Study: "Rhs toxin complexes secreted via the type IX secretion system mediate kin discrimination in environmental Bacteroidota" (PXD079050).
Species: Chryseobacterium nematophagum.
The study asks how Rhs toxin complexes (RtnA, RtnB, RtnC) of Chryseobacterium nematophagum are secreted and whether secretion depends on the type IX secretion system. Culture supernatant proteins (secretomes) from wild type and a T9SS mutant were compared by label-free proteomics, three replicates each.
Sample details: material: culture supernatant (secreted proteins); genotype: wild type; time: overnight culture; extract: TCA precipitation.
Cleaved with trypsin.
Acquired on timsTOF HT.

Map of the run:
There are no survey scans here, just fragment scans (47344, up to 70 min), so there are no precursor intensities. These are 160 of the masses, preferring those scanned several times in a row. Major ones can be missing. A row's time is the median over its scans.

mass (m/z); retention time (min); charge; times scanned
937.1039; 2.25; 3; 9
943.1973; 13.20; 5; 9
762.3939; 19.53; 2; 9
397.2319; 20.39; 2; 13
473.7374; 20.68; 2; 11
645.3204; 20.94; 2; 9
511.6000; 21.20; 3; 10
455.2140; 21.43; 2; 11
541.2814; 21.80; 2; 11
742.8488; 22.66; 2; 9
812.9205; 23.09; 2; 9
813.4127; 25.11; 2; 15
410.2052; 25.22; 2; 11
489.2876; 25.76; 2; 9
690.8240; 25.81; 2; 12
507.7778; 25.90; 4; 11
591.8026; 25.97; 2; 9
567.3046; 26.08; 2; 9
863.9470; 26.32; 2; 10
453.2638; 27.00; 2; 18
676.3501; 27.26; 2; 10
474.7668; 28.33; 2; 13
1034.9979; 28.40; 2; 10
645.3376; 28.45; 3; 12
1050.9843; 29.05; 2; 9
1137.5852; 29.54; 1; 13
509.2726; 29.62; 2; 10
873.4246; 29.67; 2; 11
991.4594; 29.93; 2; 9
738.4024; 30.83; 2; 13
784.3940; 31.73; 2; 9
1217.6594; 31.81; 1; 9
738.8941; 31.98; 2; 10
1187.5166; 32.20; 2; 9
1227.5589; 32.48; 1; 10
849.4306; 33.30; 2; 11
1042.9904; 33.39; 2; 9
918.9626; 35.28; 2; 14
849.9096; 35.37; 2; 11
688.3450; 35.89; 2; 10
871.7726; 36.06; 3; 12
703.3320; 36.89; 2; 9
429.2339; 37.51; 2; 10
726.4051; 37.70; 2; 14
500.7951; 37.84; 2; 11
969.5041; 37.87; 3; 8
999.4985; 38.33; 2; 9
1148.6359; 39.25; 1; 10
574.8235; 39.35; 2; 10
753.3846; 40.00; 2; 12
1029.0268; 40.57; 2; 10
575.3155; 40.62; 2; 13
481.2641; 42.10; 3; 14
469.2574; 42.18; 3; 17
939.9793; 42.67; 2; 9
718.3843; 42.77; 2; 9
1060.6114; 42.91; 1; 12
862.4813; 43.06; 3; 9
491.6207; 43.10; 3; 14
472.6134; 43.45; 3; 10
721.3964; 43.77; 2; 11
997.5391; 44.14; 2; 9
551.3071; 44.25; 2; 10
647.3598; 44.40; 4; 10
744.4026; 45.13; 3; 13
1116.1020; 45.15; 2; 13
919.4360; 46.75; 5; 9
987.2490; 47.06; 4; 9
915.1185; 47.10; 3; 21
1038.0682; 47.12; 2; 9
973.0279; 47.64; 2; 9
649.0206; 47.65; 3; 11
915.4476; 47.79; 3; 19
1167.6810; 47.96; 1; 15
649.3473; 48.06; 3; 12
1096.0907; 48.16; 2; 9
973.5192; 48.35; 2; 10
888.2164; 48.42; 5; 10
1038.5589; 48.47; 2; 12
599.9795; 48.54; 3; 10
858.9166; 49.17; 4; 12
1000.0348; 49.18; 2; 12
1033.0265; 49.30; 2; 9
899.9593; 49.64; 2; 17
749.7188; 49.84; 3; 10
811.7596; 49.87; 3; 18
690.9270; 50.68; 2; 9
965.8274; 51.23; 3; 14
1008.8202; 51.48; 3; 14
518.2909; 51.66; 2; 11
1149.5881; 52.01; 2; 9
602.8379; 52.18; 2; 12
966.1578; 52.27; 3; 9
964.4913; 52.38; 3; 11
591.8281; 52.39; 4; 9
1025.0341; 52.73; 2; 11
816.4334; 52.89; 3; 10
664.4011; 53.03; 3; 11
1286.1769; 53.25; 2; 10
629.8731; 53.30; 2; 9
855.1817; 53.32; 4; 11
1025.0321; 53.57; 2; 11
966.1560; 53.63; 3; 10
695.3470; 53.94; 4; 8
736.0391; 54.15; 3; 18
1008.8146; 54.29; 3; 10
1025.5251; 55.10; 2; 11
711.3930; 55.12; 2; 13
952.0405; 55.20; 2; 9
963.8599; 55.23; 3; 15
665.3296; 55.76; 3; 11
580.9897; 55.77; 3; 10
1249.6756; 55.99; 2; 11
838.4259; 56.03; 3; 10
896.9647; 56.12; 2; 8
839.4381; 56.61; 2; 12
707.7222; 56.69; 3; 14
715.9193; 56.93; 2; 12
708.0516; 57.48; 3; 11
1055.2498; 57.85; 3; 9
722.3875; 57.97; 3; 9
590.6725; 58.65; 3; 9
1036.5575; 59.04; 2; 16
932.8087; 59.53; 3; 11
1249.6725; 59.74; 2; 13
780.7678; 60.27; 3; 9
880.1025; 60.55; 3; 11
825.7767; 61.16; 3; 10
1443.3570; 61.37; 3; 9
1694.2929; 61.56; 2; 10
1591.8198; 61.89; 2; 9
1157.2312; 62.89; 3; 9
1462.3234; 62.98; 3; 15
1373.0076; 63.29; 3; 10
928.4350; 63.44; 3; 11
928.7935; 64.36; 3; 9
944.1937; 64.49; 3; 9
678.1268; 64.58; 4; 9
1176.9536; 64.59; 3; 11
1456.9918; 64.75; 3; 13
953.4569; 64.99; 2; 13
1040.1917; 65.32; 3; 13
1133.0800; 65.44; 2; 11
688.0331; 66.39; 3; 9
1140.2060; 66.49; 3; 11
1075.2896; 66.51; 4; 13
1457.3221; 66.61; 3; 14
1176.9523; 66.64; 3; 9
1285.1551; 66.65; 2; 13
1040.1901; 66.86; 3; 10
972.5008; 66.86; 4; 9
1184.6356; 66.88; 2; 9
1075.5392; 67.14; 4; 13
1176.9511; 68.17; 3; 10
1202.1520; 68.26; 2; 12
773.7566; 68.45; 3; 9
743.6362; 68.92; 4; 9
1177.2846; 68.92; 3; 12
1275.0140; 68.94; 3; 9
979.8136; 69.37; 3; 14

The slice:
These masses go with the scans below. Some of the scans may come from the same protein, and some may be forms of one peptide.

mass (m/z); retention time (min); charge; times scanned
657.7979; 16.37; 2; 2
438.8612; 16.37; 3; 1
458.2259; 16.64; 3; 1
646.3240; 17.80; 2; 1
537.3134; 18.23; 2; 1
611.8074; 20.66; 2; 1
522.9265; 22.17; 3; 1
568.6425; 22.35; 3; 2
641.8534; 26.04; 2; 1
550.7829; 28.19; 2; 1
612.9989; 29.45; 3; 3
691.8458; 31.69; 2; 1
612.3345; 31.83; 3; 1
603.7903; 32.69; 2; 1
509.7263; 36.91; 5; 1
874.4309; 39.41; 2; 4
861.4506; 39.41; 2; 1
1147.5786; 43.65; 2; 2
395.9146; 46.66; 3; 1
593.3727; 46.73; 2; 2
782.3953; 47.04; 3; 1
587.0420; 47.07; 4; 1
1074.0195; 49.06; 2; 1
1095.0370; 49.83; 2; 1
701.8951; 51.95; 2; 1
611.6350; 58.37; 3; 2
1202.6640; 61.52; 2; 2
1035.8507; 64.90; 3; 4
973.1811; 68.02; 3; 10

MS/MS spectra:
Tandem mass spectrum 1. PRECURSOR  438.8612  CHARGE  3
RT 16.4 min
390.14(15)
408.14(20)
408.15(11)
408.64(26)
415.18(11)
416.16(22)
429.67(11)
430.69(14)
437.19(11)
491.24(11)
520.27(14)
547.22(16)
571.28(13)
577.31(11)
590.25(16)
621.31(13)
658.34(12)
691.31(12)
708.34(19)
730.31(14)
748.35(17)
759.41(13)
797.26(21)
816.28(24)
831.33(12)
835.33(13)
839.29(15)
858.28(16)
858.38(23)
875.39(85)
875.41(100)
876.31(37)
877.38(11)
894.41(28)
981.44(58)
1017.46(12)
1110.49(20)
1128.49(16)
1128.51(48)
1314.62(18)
Best hit: GEFSADHHASEK, fairly high
From: Uridine phosphorylase (D1631_10225, A0A3M7TG84)
Fragment matches: 981.44 y9 | 1128.51 y10 | 894.41 y8 | 1110.49 y10-H2O | 708.34 y6 | 571.28 y5 | 691.31 y6-NH3 | 877.38 y8-NH3

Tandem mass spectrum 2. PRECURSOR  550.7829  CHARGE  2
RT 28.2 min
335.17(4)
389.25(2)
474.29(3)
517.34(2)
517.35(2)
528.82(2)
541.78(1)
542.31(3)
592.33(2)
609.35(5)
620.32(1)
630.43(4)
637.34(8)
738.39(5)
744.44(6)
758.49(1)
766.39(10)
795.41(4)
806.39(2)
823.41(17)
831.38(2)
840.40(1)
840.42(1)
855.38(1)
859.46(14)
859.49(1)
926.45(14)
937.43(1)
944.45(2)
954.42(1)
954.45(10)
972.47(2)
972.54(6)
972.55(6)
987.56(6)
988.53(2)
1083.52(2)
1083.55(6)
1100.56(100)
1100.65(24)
Best hit: RIFGYEGMK, high
From: DinB family protein (D1632_12825, A0A3M7L6W8)
Fragment matches: 1100.56 parent | 823.41 b7 | 926.45 a8 | 954.45 b8 | 766.39 b6 | 637.34 b5 | 609.35 a5 | 738.39 a6 | 335.17 y3 | 795.41 a7 | 474.29 b4 | 831.38 y7 | 806.39 b7-NH3 | 944.45 y8 | 937.43 b8-NH3 | 620.32 b5-NH3

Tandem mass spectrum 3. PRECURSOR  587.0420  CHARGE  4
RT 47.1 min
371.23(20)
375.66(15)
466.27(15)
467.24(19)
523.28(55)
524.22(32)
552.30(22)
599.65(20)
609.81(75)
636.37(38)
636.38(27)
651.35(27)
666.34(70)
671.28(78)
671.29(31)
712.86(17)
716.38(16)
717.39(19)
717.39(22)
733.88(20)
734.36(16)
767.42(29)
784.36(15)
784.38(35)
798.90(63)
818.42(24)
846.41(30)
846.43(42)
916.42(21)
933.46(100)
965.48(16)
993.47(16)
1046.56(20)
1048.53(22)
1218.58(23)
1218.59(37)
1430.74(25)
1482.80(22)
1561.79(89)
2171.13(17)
Best hit: GHSQNFLMVLDGISEEDAVKR, high
From: DinB family protein (D1632_12825, A0A3M7L6W8)
Fragment matches: 933.46 y8 | 1561.79 y14 | 609.81 y11^2 | 666.34 y12^2 | 846.43 y7 | 1218.59 y11 | 784.38 b7 | 524.22 b5 | 671.29 b6 | 1430.74 y13 | 552.30 y10^2 | 916.42 y8-NH3 | 1046.56 y9 | 717.39 y6 | 467.24 y8^2

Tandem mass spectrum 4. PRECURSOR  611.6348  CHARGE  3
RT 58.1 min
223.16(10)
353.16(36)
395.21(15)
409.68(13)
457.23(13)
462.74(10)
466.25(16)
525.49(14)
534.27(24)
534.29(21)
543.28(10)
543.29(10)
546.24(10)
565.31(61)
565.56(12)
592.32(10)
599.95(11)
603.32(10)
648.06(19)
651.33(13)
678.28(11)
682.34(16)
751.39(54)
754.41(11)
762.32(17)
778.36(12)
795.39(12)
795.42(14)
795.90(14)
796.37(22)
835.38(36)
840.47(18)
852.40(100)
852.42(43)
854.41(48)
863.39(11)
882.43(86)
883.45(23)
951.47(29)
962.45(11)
Best hit: TNHIVWMVGNFLDMR, high
From: DinB family protein (D1632_12825, A0A3M7L6W8)
Fragment matches: 852.40 y7 | 882.43 b7 | 565.31 b5 | 751.39 b6 | 835.38 y7-NH3 | 353.16 b3 | 951.47 y8 | 534.27 y4 | 466.25 b4 | 795.39 y6 | 778.36 y6-NH3

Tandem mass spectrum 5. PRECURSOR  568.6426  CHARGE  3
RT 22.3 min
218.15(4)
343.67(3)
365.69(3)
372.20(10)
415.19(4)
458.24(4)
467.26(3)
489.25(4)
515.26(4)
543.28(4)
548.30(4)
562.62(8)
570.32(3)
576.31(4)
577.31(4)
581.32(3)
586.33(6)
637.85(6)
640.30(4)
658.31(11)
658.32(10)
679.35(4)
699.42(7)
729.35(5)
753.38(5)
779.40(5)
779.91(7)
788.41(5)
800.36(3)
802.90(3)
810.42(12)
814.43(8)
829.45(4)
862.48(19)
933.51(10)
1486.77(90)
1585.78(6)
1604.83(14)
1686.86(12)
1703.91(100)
Best hit: REEKDIAYLRPDAK, high
From: S-adenosylmethionine synthase (metK, A0A3M7LEA7)
Fragment matches: 1703.91 parent | 1486.77 b12 | 862.48 y7 | 658.31 b5 | 933.51 y8 | 699.42 y6 | 779.91 b13^2+i | 586.33 y5 | 637.85 b10^2 | 753.38 b6-H2O | 779.40 b13^2 | 543.28 b4 | 640.30 b5-H2O | 415.19 b3 | 218.15 y2 | 467.26 y8^2 | 581.32 y10^2

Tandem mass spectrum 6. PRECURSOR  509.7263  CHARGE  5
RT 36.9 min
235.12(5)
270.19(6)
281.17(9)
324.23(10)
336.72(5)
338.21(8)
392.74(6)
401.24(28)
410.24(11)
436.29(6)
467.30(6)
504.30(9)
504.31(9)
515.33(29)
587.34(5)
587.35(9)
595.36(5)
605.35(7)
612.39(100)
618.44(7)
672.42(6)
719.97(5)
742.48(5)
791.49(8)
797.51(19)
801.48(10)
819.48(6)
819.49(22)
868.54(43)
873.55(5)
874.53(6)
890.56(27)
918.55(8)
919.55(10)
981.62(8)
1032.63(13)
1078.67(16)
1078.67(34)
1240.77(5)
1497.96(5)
Best hit: LRPHTLTVPKPLIPIAGKPIVQR, high
From: Nucleotidyltransferase (D1632_04440, A0A3M7LEE5)
Fragment matches: 612.39 y5 | 868.54 y8 | 1078.67 y10 | 515.33 y4 | 401.24 b7-H2O^2 | 890.56 a8 | 819.49 b7 | 797.51 y7 | 410.24 b7^2 | 324.23 int(PLI) | 801.48 b7-H2O | 504.30 b4 | 587.35 b5-H2O | 791.49 a7 | 981.62 y9 | 918.55 b8 | 605.35 b5 | 467.30 int(PIAGK) | 270.19 b2 | 436.29 int(PKPL) | 1240.77 b11 | 595.36 y5-NH3

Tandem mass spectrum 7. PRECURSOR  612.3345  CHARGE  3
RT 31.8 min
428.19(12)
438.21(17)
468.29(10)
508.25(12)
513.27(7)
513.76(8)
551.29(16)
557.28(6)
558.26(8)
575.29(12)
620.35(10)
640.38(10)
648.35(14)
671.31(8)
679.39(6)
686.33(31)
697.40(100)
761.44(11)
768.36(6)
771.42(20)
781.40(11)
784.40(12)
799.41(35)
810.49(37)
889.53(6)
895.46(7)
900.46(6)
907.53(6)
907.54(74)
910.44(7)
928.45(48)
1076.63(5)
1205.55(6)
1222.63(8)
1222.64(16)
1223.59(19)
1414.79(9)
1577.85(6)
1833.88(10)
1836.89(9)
Best hit: GSIYHQLEPLGTAHAIK, high
From: Nucleotidyltransferase (D1632_04440, A0A3M7LEE5)
Fragment matches: 697.40 y7 | 928.45 b8 | 810.49 y8 | 799.41 b7 | 686.33 b6 | 771.42 a7 | 508.25 int(HQLE) | 781.40 b7-H2O | 640.38 y6 | 468.29 y4 | 1414.79 y13 | 558.26 b5 | 910.44 b8-H2O | 907.53 y9 | 679.39 y7-H2O | 900.46 a8 | 889.53 y9-H2O | 1577.85 y14

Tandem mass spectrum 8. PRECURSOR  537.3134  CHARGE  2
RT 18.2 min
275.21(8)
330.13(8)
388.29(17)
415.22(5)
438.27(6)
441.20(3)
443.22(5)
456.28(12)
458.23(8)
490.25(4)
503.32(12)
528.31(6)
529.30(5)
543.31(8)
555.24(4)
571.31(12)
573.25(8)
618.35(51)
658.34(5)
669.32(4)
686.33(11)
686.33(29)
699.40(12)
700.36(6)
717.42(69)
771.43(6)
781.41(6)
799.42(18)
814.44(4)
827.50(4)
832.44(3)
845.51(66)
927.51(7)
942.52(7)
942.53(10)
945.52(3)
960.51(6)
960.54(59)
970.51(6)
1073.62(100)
Best hit: LDKVDDIKK, high
From: S-adenosylmethionine synthase (metK, A0A3M7LEA7)
Fragment matches: 1073.62 parent | 717.42 y6 | 845.51 y7 | 960.54 y8 | 618.35 y5 | 686.33 b6 | 799.42 b7 | 388.29 y3 | 456.28 b4 | 571.31 b5 | 503.32 y4 | 699.40 y6-H2O | 330.13 int(VDD) | 543.31 a5 | 458.23 int(DKVD) | 275.21 y2 | 942.52 y8-H2O | 927.51 b8 | 528.31 parent-H2O^2 | 781.41 b7-H2O | 771.43 a7 | 438.27 b4-H2O | 443.22 int(VDDI) | 658.34 a6 | 827.50 y7-H2O | 669.32 b6-NH3

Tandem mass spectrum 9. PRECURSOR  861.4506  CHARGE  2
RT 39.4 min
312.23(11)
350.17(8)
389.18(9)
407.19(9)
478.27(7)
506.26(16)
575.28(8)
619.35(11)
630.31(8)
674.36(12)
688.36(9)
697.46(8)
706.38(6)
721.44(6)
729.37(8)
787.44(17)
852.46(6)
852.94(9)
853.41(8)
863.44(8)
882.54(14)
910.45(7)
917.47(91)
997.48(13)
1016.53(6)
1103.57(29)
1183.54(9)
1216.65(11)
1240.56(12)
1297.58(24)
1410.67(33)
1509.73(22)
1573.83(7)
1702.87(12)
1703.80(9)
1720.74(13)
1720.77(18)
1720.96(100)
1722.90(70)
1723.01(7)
Best hit: IVVLGGGESGC[+57.0215]GAAYLAK, fairly high
From: UDP-N-acetylmuramoylalanine--D-glutamate ligase (murD, A0A3M7LGJ2)
Fragment matches: 1410.67 y15 | 1297.58 y14 | 1509.73 y16 | 997.48 y10 | 1240.56 y13 | 619.35 y6-NH3 | 312.23 b3 | 852.94 parent-NH3^2 | 1183.54 y12 | 853.41 y8 | 910.45 y9
Probable second peptide in the scan: GVSYVLSVPVNNTSGTK (2+, m/z 861.46): 407.19 b4 | 506.26 b5 | 706.38 b7 | 917.47 y9 | 1016.53 y10 | 1103.57 y11 | 1216.65 y12

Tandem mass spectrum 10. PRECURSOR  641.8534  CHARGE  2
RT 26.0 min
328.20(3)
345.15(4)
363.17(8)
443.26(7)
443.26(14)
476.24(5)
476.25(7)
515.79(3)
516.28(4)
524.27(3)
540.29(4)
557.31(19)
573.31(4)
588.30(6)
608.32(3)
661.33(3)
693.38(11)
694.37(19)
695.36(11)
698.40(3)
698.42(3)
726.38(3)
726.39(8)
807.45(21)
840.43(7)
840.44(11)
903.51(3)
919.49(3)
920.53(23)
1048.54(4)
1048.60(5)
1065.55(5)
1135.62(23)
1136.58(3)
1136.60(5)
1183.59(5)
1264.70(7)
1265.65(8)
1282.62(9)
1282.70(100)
Best hit: FSQLLHNPQAK, high
From: GNAT family N-acetyltransferase (D1632_04370, A0A3M7LEI9)
Fragment matches: 1282.70 parent | 1135.62 y10 | 920.53 y8 | 807.45 y7 | 694.37 y6 | 557.31 y5 | 443.26 y4 | 840.44 b7 | 726.39 b6 | 363.17 b3 | 476.25 b4 | 1048.60 y9 | 1065.55 b9 | 540.29 y5-NH3 | 516.28 y9-NH3^2 | 345.15 b3-H2O | 698.40 a6 | 1136.58 b10 | 328.20 y3-H2O | 903.51 y8-NH3 | 524.27 b9-H2O^2 | 919.49 b8-H2O

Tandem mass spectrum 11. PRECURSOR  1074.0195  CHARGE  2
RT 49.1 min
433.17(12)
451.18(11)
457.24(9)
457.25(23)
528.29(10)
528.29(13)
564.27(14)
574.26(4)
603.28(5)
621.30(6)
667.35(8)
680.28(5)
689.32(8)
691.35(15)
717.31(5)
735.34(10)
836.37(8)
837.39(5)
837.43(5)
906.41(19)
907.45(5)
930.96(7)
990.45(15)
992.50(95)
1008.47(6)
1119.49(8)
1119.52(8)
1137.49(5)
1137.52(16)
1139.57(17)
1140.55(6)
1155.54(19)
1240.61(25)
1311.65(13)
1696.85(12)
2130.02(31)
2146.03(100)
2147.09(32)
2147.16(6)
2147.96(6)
Best hit: DATYLGNTATFPGFYAPQGR, high
From: Uridine phosphorylase (D1631_10225, A0A3M7TG84)
Fragment matches: 992.50 y9 | 1240.61 y11 | 457.25 y4 | 1155.54 b11 | 1139.57 y10 | 1137.52 b11-H2O | 990.45 b10-H2O | 691.35 y6 | 564.27 b5 | 1311.65 y12 | 433.17 b4-H2O | 1696.85 y16 | 451.18 b4 | 528.29 y5 | 735.34 b7 | 836.37 b8 | 1008.47 b10 | 621.30 b6 | 603.28 b6-H2O | 717.31 b7-H2O

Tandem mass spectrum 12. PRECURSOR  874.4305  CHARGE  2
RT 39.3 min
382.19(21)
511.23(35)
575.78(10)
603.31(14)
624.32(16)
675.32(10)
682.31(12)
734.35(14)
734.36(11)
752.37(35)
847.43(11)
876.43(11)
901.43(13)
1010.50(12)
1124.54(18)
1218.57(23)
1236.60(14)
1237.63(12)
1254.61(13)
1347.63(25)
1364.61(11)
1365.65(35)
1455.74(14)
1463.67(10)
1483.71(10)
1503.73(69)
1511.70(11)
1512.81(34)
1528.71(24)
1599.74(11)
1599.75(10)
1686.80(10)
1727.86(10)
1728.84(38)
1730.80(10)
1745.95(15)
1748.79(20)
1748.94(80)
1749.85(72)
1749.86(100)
Best hit: LMHEINYIMDNNIK, high
From: Nucleotidyltransferase (D1632_04440, A0A3M7LEE5)
Fragment matches: 1503.73 y12 | 511.23 b4 | 752.37 y12^2 | 382.19 b3 | 1124.54 y9 | 624.32 b5 | 603.31 y5 | 734.35 y6 | 901.43 b7 | 1010.50 y8 | 1237.63 y10 | 847.43 y7 | 675.32 y11-NH3^2

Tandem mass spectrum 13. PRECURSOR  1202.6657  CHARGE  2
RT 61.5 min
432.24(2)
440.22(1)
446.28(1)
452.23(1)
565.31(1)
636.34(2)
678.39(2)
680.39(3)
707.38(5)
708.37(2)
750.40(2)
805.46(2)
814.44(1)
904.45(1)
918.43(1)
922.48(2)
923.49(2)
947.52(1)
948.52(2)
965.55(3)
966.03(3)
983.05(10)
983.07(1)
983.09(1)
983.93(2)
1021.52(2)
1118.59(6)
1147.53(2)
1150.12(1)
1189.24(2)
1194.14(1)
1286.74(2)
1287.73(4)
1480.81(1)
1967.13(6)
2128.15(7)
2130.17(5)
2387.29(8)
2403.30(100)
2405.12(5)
Best hit: YLYPGLTNPVPAGIAAQLINYR, fairly high
From: VWA domain-containing protein (D1632_14930, A0A3M7LA16)
Fragment matches: 983.05 y19^2 | 2128.15 y20 | 1118.59 b10 | 707.38 b6 | 948.52 y8 | 922.48 b8 | 1286.74 y12 | 678.39 y5 | 565.31 y4 | 904.45 b8-H2O | 1194.14 parent-NH3^2 | 440.22 b3 | 452.23 y3

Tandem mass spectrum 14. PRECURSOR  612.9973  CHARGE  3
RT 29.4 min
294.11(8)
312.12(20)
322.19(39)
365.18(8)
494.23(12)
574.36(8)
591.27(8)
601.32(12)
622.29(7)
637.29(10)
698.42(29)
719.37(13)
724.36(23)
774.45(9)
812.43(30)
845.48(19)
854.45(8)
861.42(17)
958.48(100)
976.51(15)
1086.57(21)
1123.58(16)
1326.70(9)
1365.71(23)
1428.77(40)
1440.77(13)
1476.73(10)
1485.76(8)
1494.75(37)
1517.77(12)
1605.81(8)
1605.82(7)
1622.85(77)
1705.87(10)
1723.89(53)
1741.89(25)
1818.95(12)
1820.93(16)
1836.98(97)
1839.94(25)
Best hit: LTKEEIFSGIKNNSEK, high
From: Damage-inducible protein DinB (D1632_17015, A0A3M7L8Y2)
Fragment matches: 1836.98 parent | 1622.85 y14 | 1723.89 y15 | 1494.75 y13 | 1365.71 y12 | 1123.58 y10 | 976.51 y9 | 719.37 y6 | 601.32 b5 | 1476.73 y13-H2O | 1705.87 y15-H2O | 591.27 y5 | 1605.81 y14-NH3

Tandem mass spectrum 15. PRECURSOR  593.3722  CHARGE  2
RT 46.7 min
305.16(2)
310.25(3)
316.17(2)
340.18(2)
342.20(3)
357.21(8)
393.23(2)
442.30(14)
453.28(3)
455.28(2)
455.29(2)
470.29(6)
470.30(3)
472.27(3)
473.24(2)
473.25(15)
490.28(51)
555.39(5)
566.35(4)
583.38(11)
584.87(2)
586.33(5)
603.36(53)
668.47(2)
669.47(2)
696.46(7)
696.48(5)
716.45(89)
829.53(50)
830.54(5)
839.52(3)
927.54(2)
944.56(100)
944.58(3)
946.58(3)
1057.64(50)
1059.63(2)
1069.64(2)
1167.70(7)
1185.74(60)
Best hit: KLDIIIPAFR, high
From: DinB family protein (D1632_12825, A0A3M7L6W8)
Fragment matches: 944.56 y8 | 716.45 y6 | 1185.74 parent | 603.36 y5 | 490.28 y4 | 829.53 y7 | 1057.64 y9 | 473.25 y4-NH3 | 442.30 a4 | 583.38 b5 | 357.21 b3 | 696.46 b6 | 470.29 b4 | 555.39 a5 | 586.33 y5-NH3 | 566.35 b5-NH3 | 453.28 b4-NH3 | 927.54 y8-NH3 | 340.18 b3-NH3 | 393.23 y3 | 305.16 y2-NH3 | 455.29 int(LDII) | 668.47 a6

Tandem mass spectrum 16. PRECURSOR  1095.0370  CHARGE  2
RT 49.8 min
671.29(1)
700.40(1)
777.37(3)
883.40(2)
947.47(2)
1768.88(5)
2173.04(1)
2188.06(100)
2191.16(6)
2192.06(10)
Best hit: GHSQNFLMVLDGISEEDAVK, low
From: DinB family protein (D1632_12825, A0A3M7L6W8), if the peptide is right
Fragment matches: 777.37 y7 | 947.47 y9 | 671.29 b6

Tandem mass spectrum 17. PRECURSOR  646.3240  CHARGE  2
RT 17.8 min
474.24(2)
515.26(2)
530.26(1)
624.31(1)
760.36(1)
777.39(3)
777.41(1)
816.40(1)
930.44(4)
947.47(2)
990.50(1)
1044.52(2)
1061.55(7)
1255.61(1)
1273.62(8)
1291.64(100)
Best hit: TEAGRPGFNQSK, fairly high
From: VWA domain-containing protein (D1632_14930, A0A3M7LA16)
Fragment matches: 1291.64 parent | 1061.55 y10 | 930.44 b9 | 777.39 y7 | 1044.52 y10-NH3 | 515.26 b5 | 816.40 b8 | 760.36 y7-NH3

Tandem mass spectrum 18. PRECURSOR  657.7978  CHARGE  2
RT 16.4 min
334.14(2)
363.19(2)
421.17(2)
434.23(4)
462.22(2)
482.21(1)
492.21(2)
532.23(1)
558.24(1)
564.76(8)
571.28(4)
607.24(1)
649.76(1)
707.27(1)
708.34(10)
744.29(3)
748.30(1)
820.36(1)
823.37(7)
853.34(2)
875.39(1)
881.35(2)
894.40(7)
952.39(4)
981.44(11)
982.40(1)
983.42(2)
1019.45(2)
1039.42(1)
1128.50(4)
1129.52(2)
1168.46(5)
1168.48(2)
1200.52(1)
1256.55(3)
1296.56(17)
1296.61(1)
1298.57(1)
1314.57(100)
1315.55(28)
The same neutral mass as scan 1, in a different charge state and at about the same time. Shared peaks include that scan's y5, y6, y8, y9 and y10.
Best hit: GEFSADHHASEK, fairly high
From: Uridine phosphorylase (D1631_10225, A0A3M7TG84)
Fragment matches: 1314.57 parent | 981.44 y9 | 708.34 y6 | 564.76 y10^2 | 823.37 y7 | 894.40 y8 | 1168.46 b11 | 571.28 y5 | 1128.50 y10 | 952.39 b9 | 434.23 y4 | 744.29 b7 | 421.17 b4 | 881.35 b8 | 492.21 b5 | 363.19 y3 | 334.14 b3 | 482.21 y9-H2O^2 | 1039.42 b10 | 607.24 b6

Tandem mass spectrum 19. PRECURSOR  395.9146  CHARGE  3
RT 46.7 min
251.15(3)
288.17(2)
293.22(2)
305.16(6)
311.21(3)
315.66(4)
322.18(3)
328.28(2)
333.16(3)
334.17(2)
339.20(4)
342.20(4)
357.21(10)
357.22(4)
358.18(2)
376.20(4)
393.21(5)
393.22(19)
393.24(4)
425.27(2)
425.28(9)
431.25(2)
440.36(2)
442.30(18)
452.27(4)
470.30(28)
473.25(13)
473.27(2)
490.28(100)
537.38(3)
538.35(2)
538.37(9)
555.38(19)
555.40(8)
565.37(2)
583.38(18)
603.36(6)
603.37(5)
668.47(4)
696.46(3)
Same neutral mass as scan 15, in a different charge state and at about the same time. The peaks in common include scan 15's b3, b4, b5, b6, y3, y4 and y5.
Best hit: KLDIIIPAFR, high
From: DinB family protein (D1632_12825, A0A3M7L6W8)
Fragment matches: 490.28 y4 | 470.30 b4 | 393.22 y3 | 555.38 a5 | 442.30 a4 | 583.38 b5 | 473.25 y4-NH3 | 357.21 b3 | 603.36 y5 | 305.16 y2-NH3 | 376.20 y3-NH3 | 339.20 b3-H2O | 342.20 int(LDI) | 668.47 a6 | 322.18 y2 | 696.46 b6 | 565.37 b5-H2O

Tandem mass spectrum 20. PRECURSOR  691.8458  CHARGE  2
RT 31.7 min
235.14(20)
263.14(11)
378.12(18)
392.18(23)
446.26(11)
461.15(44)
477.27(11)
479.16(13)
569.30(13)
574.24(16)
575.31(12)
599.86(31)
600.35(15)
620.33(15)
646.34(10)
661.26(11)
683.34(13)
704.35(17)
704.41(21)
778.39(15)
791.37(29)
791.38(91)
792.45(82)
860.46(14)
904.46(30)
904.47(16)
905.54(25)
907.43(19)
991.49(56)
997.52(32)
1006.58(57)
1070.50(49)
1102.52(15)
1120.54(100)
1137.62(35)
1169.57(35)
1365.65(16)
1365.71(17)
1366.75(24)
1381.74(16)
Best hit: YVESLSEEDLAK, high
From: Damage-inducible protein DinB (D1632_17015, A0A3M7L8Y2)
Fragment matches: 1120.54 y10 | 791.38 y7 | 991.49 y9 | 461.15 int(SEED) | 904.46 y8 | 392.18 b3 | 235.14 a2 | 704.35 y6 | 1102.52 y10-H2O | 575.31 y5 | 263.14 b2 | 446.26 y4
Probable second peptide in the scan: DMMTISSKETLK (2+, m/z 692.35): 378.12 b3 | 792.45 y7 | 905.54 y8 | 1006.58 y9 | 1137.62 y10

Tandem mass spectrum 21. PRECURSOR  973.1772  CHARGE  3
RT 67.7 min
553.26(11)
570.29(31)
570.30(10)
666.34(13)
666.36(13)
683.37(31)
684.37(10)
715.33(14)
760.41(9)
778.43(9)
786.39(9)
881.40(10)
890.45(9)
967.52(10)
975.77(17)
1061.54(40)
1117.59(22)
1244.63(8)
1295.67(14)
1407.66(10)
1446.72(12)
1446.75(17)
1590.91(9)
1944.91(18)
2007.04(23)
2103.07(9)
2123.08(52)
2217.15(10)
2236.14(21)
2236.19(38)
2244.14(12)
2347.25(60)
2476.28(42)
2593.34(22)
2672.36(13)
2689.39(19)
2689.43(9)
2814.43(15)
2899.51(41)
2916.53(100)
Best hit: none found
Seems to contain ions of: LNVNELINGNYLISLDLDNGQKVTEK (3+, m/z 972.85): 570.29 b5 | 683.37 b6 | 967.52 b9 | 1244.63 b11 | 1446.75 y13 | 2007.04 y18 | 2347.25 y21 | 2476.28 y22 | 2689.39 y24

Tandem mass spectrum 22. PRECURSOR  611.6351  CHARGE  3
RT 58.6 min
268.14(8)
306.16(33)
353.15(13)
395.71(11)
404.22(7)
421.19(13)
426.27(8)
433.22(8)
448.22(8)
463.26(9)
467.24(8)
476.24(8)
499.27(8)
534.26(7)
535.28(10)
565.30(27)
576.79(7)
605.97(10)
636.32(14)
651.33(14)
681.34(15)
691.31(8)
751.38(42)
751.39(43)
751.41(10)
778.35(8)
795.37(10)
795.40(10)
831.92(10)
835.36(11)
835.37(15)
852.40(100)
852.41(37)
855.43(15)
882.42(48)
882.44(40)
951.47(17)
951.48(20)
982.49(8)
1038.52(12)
The same precursor as scan 4 and at about the same time. Shared peaks include that scan's b3, b5, b6, b7, y4, y7 and y8.
Best hit: TNHIVWMVGNFLDMR, high
From: DinB family protein (D1632_12825, A0A3M7L6W8)
Fragment matches: 852.40 y7 | 882.42 b7 | 751.39 b6 | 306.16 y2 | 565.30 b5 | 951.47 y8 | 835.37 y7-NH3 | 681.34 y5 | 421.19 y3 | 353.15 b3 | 1038.52 b9 | 795.37 y6 | 605.97 parent-NH3^3 | 467.24 y8-H2O^2 | 778.35 y6-NH3 | 476.24 y8^2 | 534.26 y4 | 576.79 b10^2

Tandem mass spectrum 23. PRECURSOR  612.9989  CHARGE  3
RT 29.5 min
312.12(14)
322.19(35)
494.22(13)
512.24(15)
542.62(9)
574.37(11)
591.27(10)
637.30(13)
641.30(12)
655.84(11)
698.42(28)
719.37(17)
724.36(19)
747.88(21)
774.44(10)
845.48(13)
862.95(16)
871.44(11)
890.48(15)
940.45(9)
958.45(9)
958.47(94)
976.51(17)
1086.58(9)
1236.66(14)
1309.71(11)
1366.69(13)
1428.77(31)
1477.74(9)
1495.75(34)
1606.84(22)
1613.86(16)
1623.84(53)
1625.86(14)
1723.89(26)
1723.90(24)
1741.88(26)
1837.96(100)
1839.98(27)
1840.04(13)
Same precursor as scan 14 and at about the same time. Shared peaks include scan 14's y5, y6, y9 and y15.
Best hit: LTKEEIFSGIKNNSEK, fairly high
From: Damage-inducible protein DinB (D1632_17015, A0A3M7L8Y2)
Fragment matches: 1723.89 y15 | 747.88 y13^2 | 719.37 y6 | 976.51 y9 | 1236.66 y11 | 591.27 y5 | 1477.74 y13-NH3

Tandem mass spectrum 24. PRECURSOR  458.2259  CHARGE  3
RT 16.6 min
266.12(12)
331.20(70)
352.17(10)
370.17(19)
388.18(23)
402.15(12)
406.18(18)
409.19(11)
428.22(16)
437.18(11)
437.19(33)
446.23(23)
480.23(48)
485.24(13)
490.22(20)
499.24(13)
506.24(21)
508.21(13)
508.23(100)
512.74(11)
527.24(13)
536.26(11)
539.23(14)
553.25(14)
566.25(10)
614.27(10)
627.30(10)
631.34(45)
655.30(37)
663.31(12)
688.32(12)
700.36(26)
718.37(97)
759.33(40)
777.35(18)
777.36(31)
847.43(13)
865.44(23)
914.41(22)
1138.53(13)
Best hit: GAHGGGAFSGKDPSK, high
From: S-adenosylmethionine synthase (metK, A0A3M7LEA7)
Fragment matches: 508.23 b7 | 718.37 y7 | 331.20 y3 | 480.23 a7 | 631.34 y6 | 655.30 b8 | 437.19 b6 | 700.36 y7-H2O | 446.23 y4 | 388.18 int(SGKD) | 865.44 y8 | 490.22 b7-H2O | 428.22 y4-H2O | 847.43 y8-H2O | 266.12 b3 | 409.19 a6 | 512.74 b12-H2O^2 | 627.30 a8

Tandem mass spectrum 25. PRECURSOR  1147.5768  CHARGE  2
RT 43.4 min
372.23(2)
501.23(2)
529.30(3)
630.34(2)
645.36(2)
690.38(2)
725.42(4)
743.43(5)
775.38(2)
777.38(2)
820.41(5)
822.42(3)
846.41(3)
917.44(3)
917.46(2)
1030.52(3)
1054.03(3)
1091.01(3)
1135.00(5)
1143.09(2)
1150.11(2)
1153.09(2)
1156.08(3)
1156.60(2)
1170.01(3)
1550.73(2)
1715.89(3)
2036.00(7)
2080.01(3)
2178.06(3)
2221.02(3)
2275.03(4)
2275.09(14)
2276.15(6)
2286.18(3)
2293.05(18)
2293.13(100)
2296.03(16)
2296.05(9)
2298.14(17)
Best hit: not identified
Seems to contain ions of: ITSQVTLNGNAYIAASGC[+57.0215]VPQK (2+, m/z 1146.59): 529.30 b5 | 630.34 b6 | 743.43 b7 | 775.38 y7 | 846.41 y8

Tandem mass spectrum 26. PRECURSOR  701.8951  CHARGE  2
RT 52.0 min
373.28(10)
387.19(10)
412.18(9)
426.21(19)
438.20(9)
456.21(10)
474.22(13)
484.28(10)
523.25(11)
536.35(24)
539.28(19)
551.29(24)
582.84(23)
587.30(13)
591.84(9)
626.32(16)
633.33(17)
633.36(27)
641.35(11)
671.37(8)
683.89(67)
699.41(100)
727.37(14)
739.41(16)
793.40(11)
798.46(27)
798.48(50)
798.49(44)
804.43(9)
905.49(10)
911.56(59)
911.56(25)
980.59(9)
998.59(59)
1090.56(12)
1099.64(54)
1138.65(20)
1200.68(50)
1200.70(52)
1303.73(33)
Best hit: TTTTSLVYYILK, high
From: UDP-N-acetylmuramoylalanine--D-glutamate ligase (murD, A0A3M7LGJ2)
Fragment matches: 699.41 y5 | 998.59 y8 | 911.56 y7 | 1099.64 y9 | 798.48 y6 | 1200.68 y10 | 536.35 y4 | 539.28 int(LVYY) | 587.30 b6-H2O | 474.22 b5-H2O | 373.28 y3 | 387.19 b4-H2O | 591.84 y10-H2O^2 | 980.59 y8-H2O

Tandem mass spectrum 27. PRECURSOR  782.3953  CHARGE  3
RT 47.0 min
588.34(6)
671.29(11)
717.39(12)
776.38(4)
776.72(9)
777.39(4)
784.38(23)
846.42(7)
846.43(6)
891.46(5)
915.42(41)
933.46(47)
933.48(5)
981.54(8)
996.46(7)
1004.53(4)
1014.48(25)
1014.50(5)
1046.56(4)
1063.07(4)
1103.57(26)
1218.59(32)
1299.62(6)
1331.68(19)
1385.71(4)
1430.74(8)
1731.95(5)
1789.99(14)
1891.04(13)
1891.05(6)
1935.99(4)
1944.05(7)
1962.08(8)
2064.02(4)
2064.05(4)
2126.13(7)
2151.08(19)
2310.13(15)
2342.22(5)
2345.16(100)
The same neutral mass as scan 3, at another charge and at about the same time. Shared peaks include scan 3's b6, b7, y6, y7, y8, y9, y11 and y13.
Best hit: GHSQNFLMVLDGISEEDAVKR, high
From: DinB family protein (D1632_12825, A0A3M7L6W8)
Fragment matches: 2345.16 parent | 933.46 y8 | 915.42 b8 | 1218.59 y11 | 1103.57 y10 | 1014.48 b9 | 784.38 b7 | 1331.68 y12 | 2151.08 y19 | 717.39 y6 | 671.29 b6 | 776.72 parent-H2O^3+i | 1430.74 y13 | 1299.62 b12 | 846.43 y7 | 588.34 y5 | 1935.99 y17 | 2064.05 y18 | 1046.56 y9 | 776.38 parent-H2O^3

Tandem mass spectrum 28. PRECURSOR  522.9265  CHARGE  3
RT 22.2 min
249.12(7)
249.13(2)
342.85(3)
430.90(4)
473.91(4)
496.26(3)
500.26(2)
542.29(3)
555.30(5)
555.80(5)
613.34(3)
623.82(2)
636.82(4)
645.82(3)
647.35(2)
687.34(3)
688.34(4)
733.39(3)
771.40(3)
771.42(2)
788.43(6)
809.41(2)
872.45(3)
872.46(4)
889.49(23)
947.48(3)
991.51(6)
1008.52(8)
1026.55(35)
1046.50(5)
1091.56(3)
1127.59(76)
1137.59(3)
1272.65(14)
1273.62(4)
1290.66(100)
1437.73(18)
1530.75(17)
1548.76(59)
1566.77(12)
Best hit: EFYTHTGTLRGER, high
From: Uridine phosphorylase (D1631_10225, A0A3M7TG84)
Fragment matches: 1290.66 y11 | 1127.59 y10 | 1026.55 y9 | 889.49 y8 | 1437.73 y12 | 1272.65 y11-H2O | 1566.77 parent | 249.12 a2 | 788.43 y7 | 555.80 y10-H2O^2+i | 555.30 y10-H2O^2 | 872.46 y8-NH3 | 636.82 y11-H2O^2 | 1273.62 y11-NH3 | 613.34 y5-NH3 | 500.26 y4-NH3

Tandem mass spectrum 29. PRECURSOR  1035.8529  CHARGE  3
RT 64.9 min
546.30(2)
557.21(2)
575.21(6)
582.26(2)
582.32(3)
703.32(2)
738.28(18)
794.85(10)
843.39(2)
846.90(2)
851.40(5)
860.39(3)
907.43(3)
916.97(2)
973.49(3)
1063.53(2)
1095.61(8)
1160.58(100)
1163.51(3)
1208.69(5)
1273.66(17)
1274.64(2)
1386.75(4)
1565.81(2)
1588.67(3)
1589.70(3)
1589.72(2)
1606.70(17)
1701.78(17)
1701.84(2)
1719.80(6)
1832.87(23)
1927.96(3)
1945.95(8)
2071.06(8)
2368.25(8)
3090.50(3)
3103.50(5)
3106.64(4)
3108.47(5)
Best hit: EAMNEYPASAVIENSLIIPPC[+57.0215]FIGENVK, fairly high
From: Nucleotidyltransferase (D1632_04440, A0A3M7LEE5)
Fragment matches: 1160.58 y10 | 1832.87 b17 | 738.28 b6 | 1606.70 b15 | 1701.78 b16-H2O | 1273.66 y11 | 2368.25 y22 | 1945.95 b18 | 1719.80 b16 | 575.21 b5 | 1386.75 y12 | 1927.96 b18-H2O | 1588.67 b15-H2O | 1589.70 b15-NH3 | 1163.51 b11 | 546.30 y5 | 557.21 b5-H2O | 1063.53 y9

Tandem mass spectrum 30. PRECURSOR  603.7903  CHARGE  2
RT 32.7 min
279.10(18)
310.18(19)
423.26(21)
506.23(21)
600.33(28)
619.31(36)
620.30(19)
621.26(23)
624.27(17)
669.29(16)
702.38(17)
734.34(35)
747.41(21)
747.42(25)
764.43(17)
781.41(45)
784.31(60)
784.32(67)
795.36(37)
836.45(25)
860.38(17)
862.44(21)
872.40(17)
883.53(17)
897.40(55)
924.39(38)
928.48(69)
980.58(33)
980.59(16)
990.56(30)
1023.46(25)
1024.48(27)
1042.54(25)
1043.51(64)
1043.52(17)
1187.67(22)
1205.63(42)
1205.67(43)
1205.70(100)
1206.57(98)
Best hit: YDFDKDLKY, high
From: DinB family protein (D1632_12825, A0A3M7L6W8)
Fragment matches: 1206.57 parent | 928.48 y7 | 1043.51 y8 | 784.31 b6 | 897.40 b7 | 781.41 y6 | 506.23 int(DFDK) | 423.26 y3 | 310.18 y2 | 279.10 b2 | 669.29 b5

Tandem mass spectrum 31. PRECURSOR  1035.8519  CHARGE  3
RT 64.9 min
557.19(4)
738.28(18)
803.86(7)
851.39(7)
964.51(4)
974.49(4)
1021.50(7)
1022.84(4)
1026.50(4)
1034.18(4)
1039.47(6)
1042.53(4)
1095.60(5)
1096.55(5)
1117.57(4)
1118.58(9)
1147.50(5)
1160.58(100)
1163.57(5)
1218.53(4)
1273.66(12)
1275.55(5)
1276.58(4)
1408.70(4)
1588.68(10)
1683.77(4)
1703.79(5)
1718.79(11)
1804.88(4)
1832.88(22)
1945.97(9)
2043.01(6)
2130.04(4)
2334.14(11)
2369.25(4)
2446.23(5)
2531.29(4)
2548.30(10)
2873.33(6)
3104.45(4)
The same precursor as scan 29 and at about the same time. Recurring here: that scan's b6, b17, b18, y10 and y11.
Best hit: EAMNEYPASAVIENSLIIPPC[+57.0215]FIGENVK, low
From: Nucleotidyltransferase (D1632_04440, A0A3M7LEE5), if the peptide is right
Fragment matches: 1160.58 y10 | 1832.88 b17 | 738.28 b6 | 1273.66 y11 | 1588.68 b15-H2O | 1945.97 b18 | 2043.01 b19 | 557.19 b5-H2O | 1804.88 a17 | 2531.29 y23 | 1276.58 b12

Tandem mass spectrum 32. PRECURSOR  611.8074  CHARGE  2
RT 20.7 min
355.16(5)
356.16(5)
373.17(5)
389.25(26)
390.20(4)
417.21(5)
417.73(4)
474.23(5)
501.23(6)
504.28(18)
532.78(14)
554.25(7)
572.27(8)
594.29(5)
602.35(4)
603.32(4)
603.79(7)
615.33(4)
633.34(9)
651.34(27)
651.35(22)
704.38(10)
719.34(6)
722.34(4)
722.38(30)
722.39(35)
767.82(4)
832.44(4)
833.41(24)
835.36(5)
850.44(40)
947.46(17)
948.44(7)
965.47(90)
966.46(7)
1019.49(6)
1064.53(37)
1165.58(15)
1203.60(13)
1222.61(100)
Best hit: NIESQFDNKK, fairly high
From: Glycosyltransferase (D1632_03425, A0A3M7LE83)
Fragment matches: 1222.61 parent | 389.25 y3 | 651.35 y5 | 504.28 y4 | 633.34 y5-H2O | 572.27 b5 | 719.34 b6 | 390.20 y6^2

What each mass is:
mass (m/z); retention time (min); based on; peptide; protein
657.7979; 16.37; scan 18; GEFSADHHASEK; Uridine phosphorylase (A0A3M7TG84)
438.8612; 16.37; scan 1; GEFSADHHASEK; Uridine phosphorylase (A0A3M7TG84)
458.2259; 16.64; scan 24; GAHGGGAFSGKDPSK; metK
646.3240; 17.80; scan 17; TEAGRPGFNQSK; VWA domain-containing protein (A0A3M7LA16)
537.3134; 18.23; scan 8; LDKVDDIKK; metK
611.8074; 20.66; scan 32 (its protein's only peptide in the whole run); NIESQFDNKK; Glycosyltransferase (A0A3M7LE83) (rests on one peptide)
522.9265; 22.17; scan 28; EFYTHTGTLRGER; Uridine phosphorylase (A0A3M7TG84)
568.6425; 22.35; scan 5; REEKDIAYLRPDAK; metK
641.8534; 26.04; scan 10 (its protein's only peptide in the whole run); FSQLLHNPQAK; GNAT family N-acetyltransferase (A0A3M7LEI9) (rests on one peptide)
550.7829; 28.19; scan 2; RIFGYEGMK; DinB family protein (A0A3M7L6W8)
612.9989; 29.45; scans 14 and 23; LTKEEIFSGIKNNSEK; Damage-inducible protein DinB (A0A3M7L8Y2)
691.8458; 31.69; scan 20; YVESLSEEDLAK; Damage-inducible protein DinB (A0A3M7L8Y2)
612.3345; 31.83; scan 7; GSIYHQLEPLGTAHAIK; Nucleotidyltransferase (A0A3M7LEE5)
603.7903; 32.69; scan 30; YDFDKDLKY; DinB family protein (A0A3M7L6W8)
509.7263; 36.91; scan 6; LRPHTLTVPKPLIPIAGKPIVQR; Nucleotidyltransferase (A0A3M7LEE5)
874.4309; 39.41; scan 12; LMHEINYIMDNNIK; Nucleotidyltransferase (A0A3M7LEE5)
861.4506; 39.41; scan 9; IVVLGGGESGC[+57.0215]GAAYLAK; murD
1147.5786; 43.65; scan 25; unknown; -
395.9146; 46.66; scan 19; KLDIIIPAFR; DinB family protein (A0A3M7L6W8)
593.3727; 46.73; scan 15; KLDIIIPAFR; DinB family protein (A0A3M7L6W8)
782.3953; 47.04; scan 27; GHSQNFLMVLDGISEEDAVKR; DinB family protein (A0A3M7L6W8)
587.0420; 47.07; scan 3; GHSQNFLMVLDGISEEDAVKR; DinB family protein (A0A3M7L6W8)
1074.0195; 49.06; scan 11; DATYLGNTATFPGFYAPQGR; Uridine phosphorylase (A0A3M7TG84)
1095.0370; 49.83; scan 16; GHSQNFLMVLDGISEEDAVK (uncertain); DinB family protein (A0A3M7L6W8), if the peptide is right
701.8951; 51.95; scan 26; TTTTSLVYYILK; murD
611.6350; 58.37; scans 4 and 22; TNHIVWMVGNFLDMR; DinB family protein (A0A3M7L6W8)
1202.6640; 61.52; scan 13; YLYPGLTNPVPAGIAAQLINYR; VWA domain-containing protein (A0A3M7LA16)
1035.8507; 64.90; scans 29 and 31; EAMNEYPASAVIENSLIIPPC[+57.0215]FIGENVK; Nucleotidyltransferase (A0A3M7LEE5)
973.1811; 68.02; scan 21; unknown; -

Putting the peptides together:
- Scans 1, 11, 18 and 28: 3 peptides of Uridine phosphorylase (D1631_10225, A0A3M7TG84). These scans cover residues 59-71, 188-207 and 261-272 of its 284 residues.
- Scans 2, 3, 4, 15, 19, 22, 27 and 30: 5 peptides of DinB family protein (D1632_12825, A0A3M7L6W8). These scans cover residues 8-38, 43-57 and 157-174 of its 174 residues. Scan 16 may belong here too.
- Scans 5, 8 and 24: 3 peptides of S-adenosylmethionine synthase (metK, A0A3M7LEA7). These scans cover residues 161-174, 275-289 and 414-422 of its 426 residues.
- Scans 6, 7, 12 and 29: 4 peptides of Nucleotidyltransferase (D1632_04440, A0A3M7LEE5). These scans cover residues 14-36, 78-94, 177-190 and 241-268 of its 338 residues. Scan 31 may belong here too.
- Scans 9 and 26: 2 peptides of UDP-N-acetylmuramoylalanine--D-glutamate ligase (murD, A0A3M7LGJ2). These scans cover residues 3-20 and 113-124 of its 442 residues.
- Scans 13 and 17: 2 peptides of VWA domain-containing protein (D1632_14930, A0A3M7LA16). These scans cover residues 603-624 and 669-680 of its 800 residues.
- Scans 14, 20 and 23: 2 peptides of Damage-inducible protein DinB (D1632_17015, A0A3M7L8Y2). These scans cover residues 77-92 and 96-107 of its 172 residues.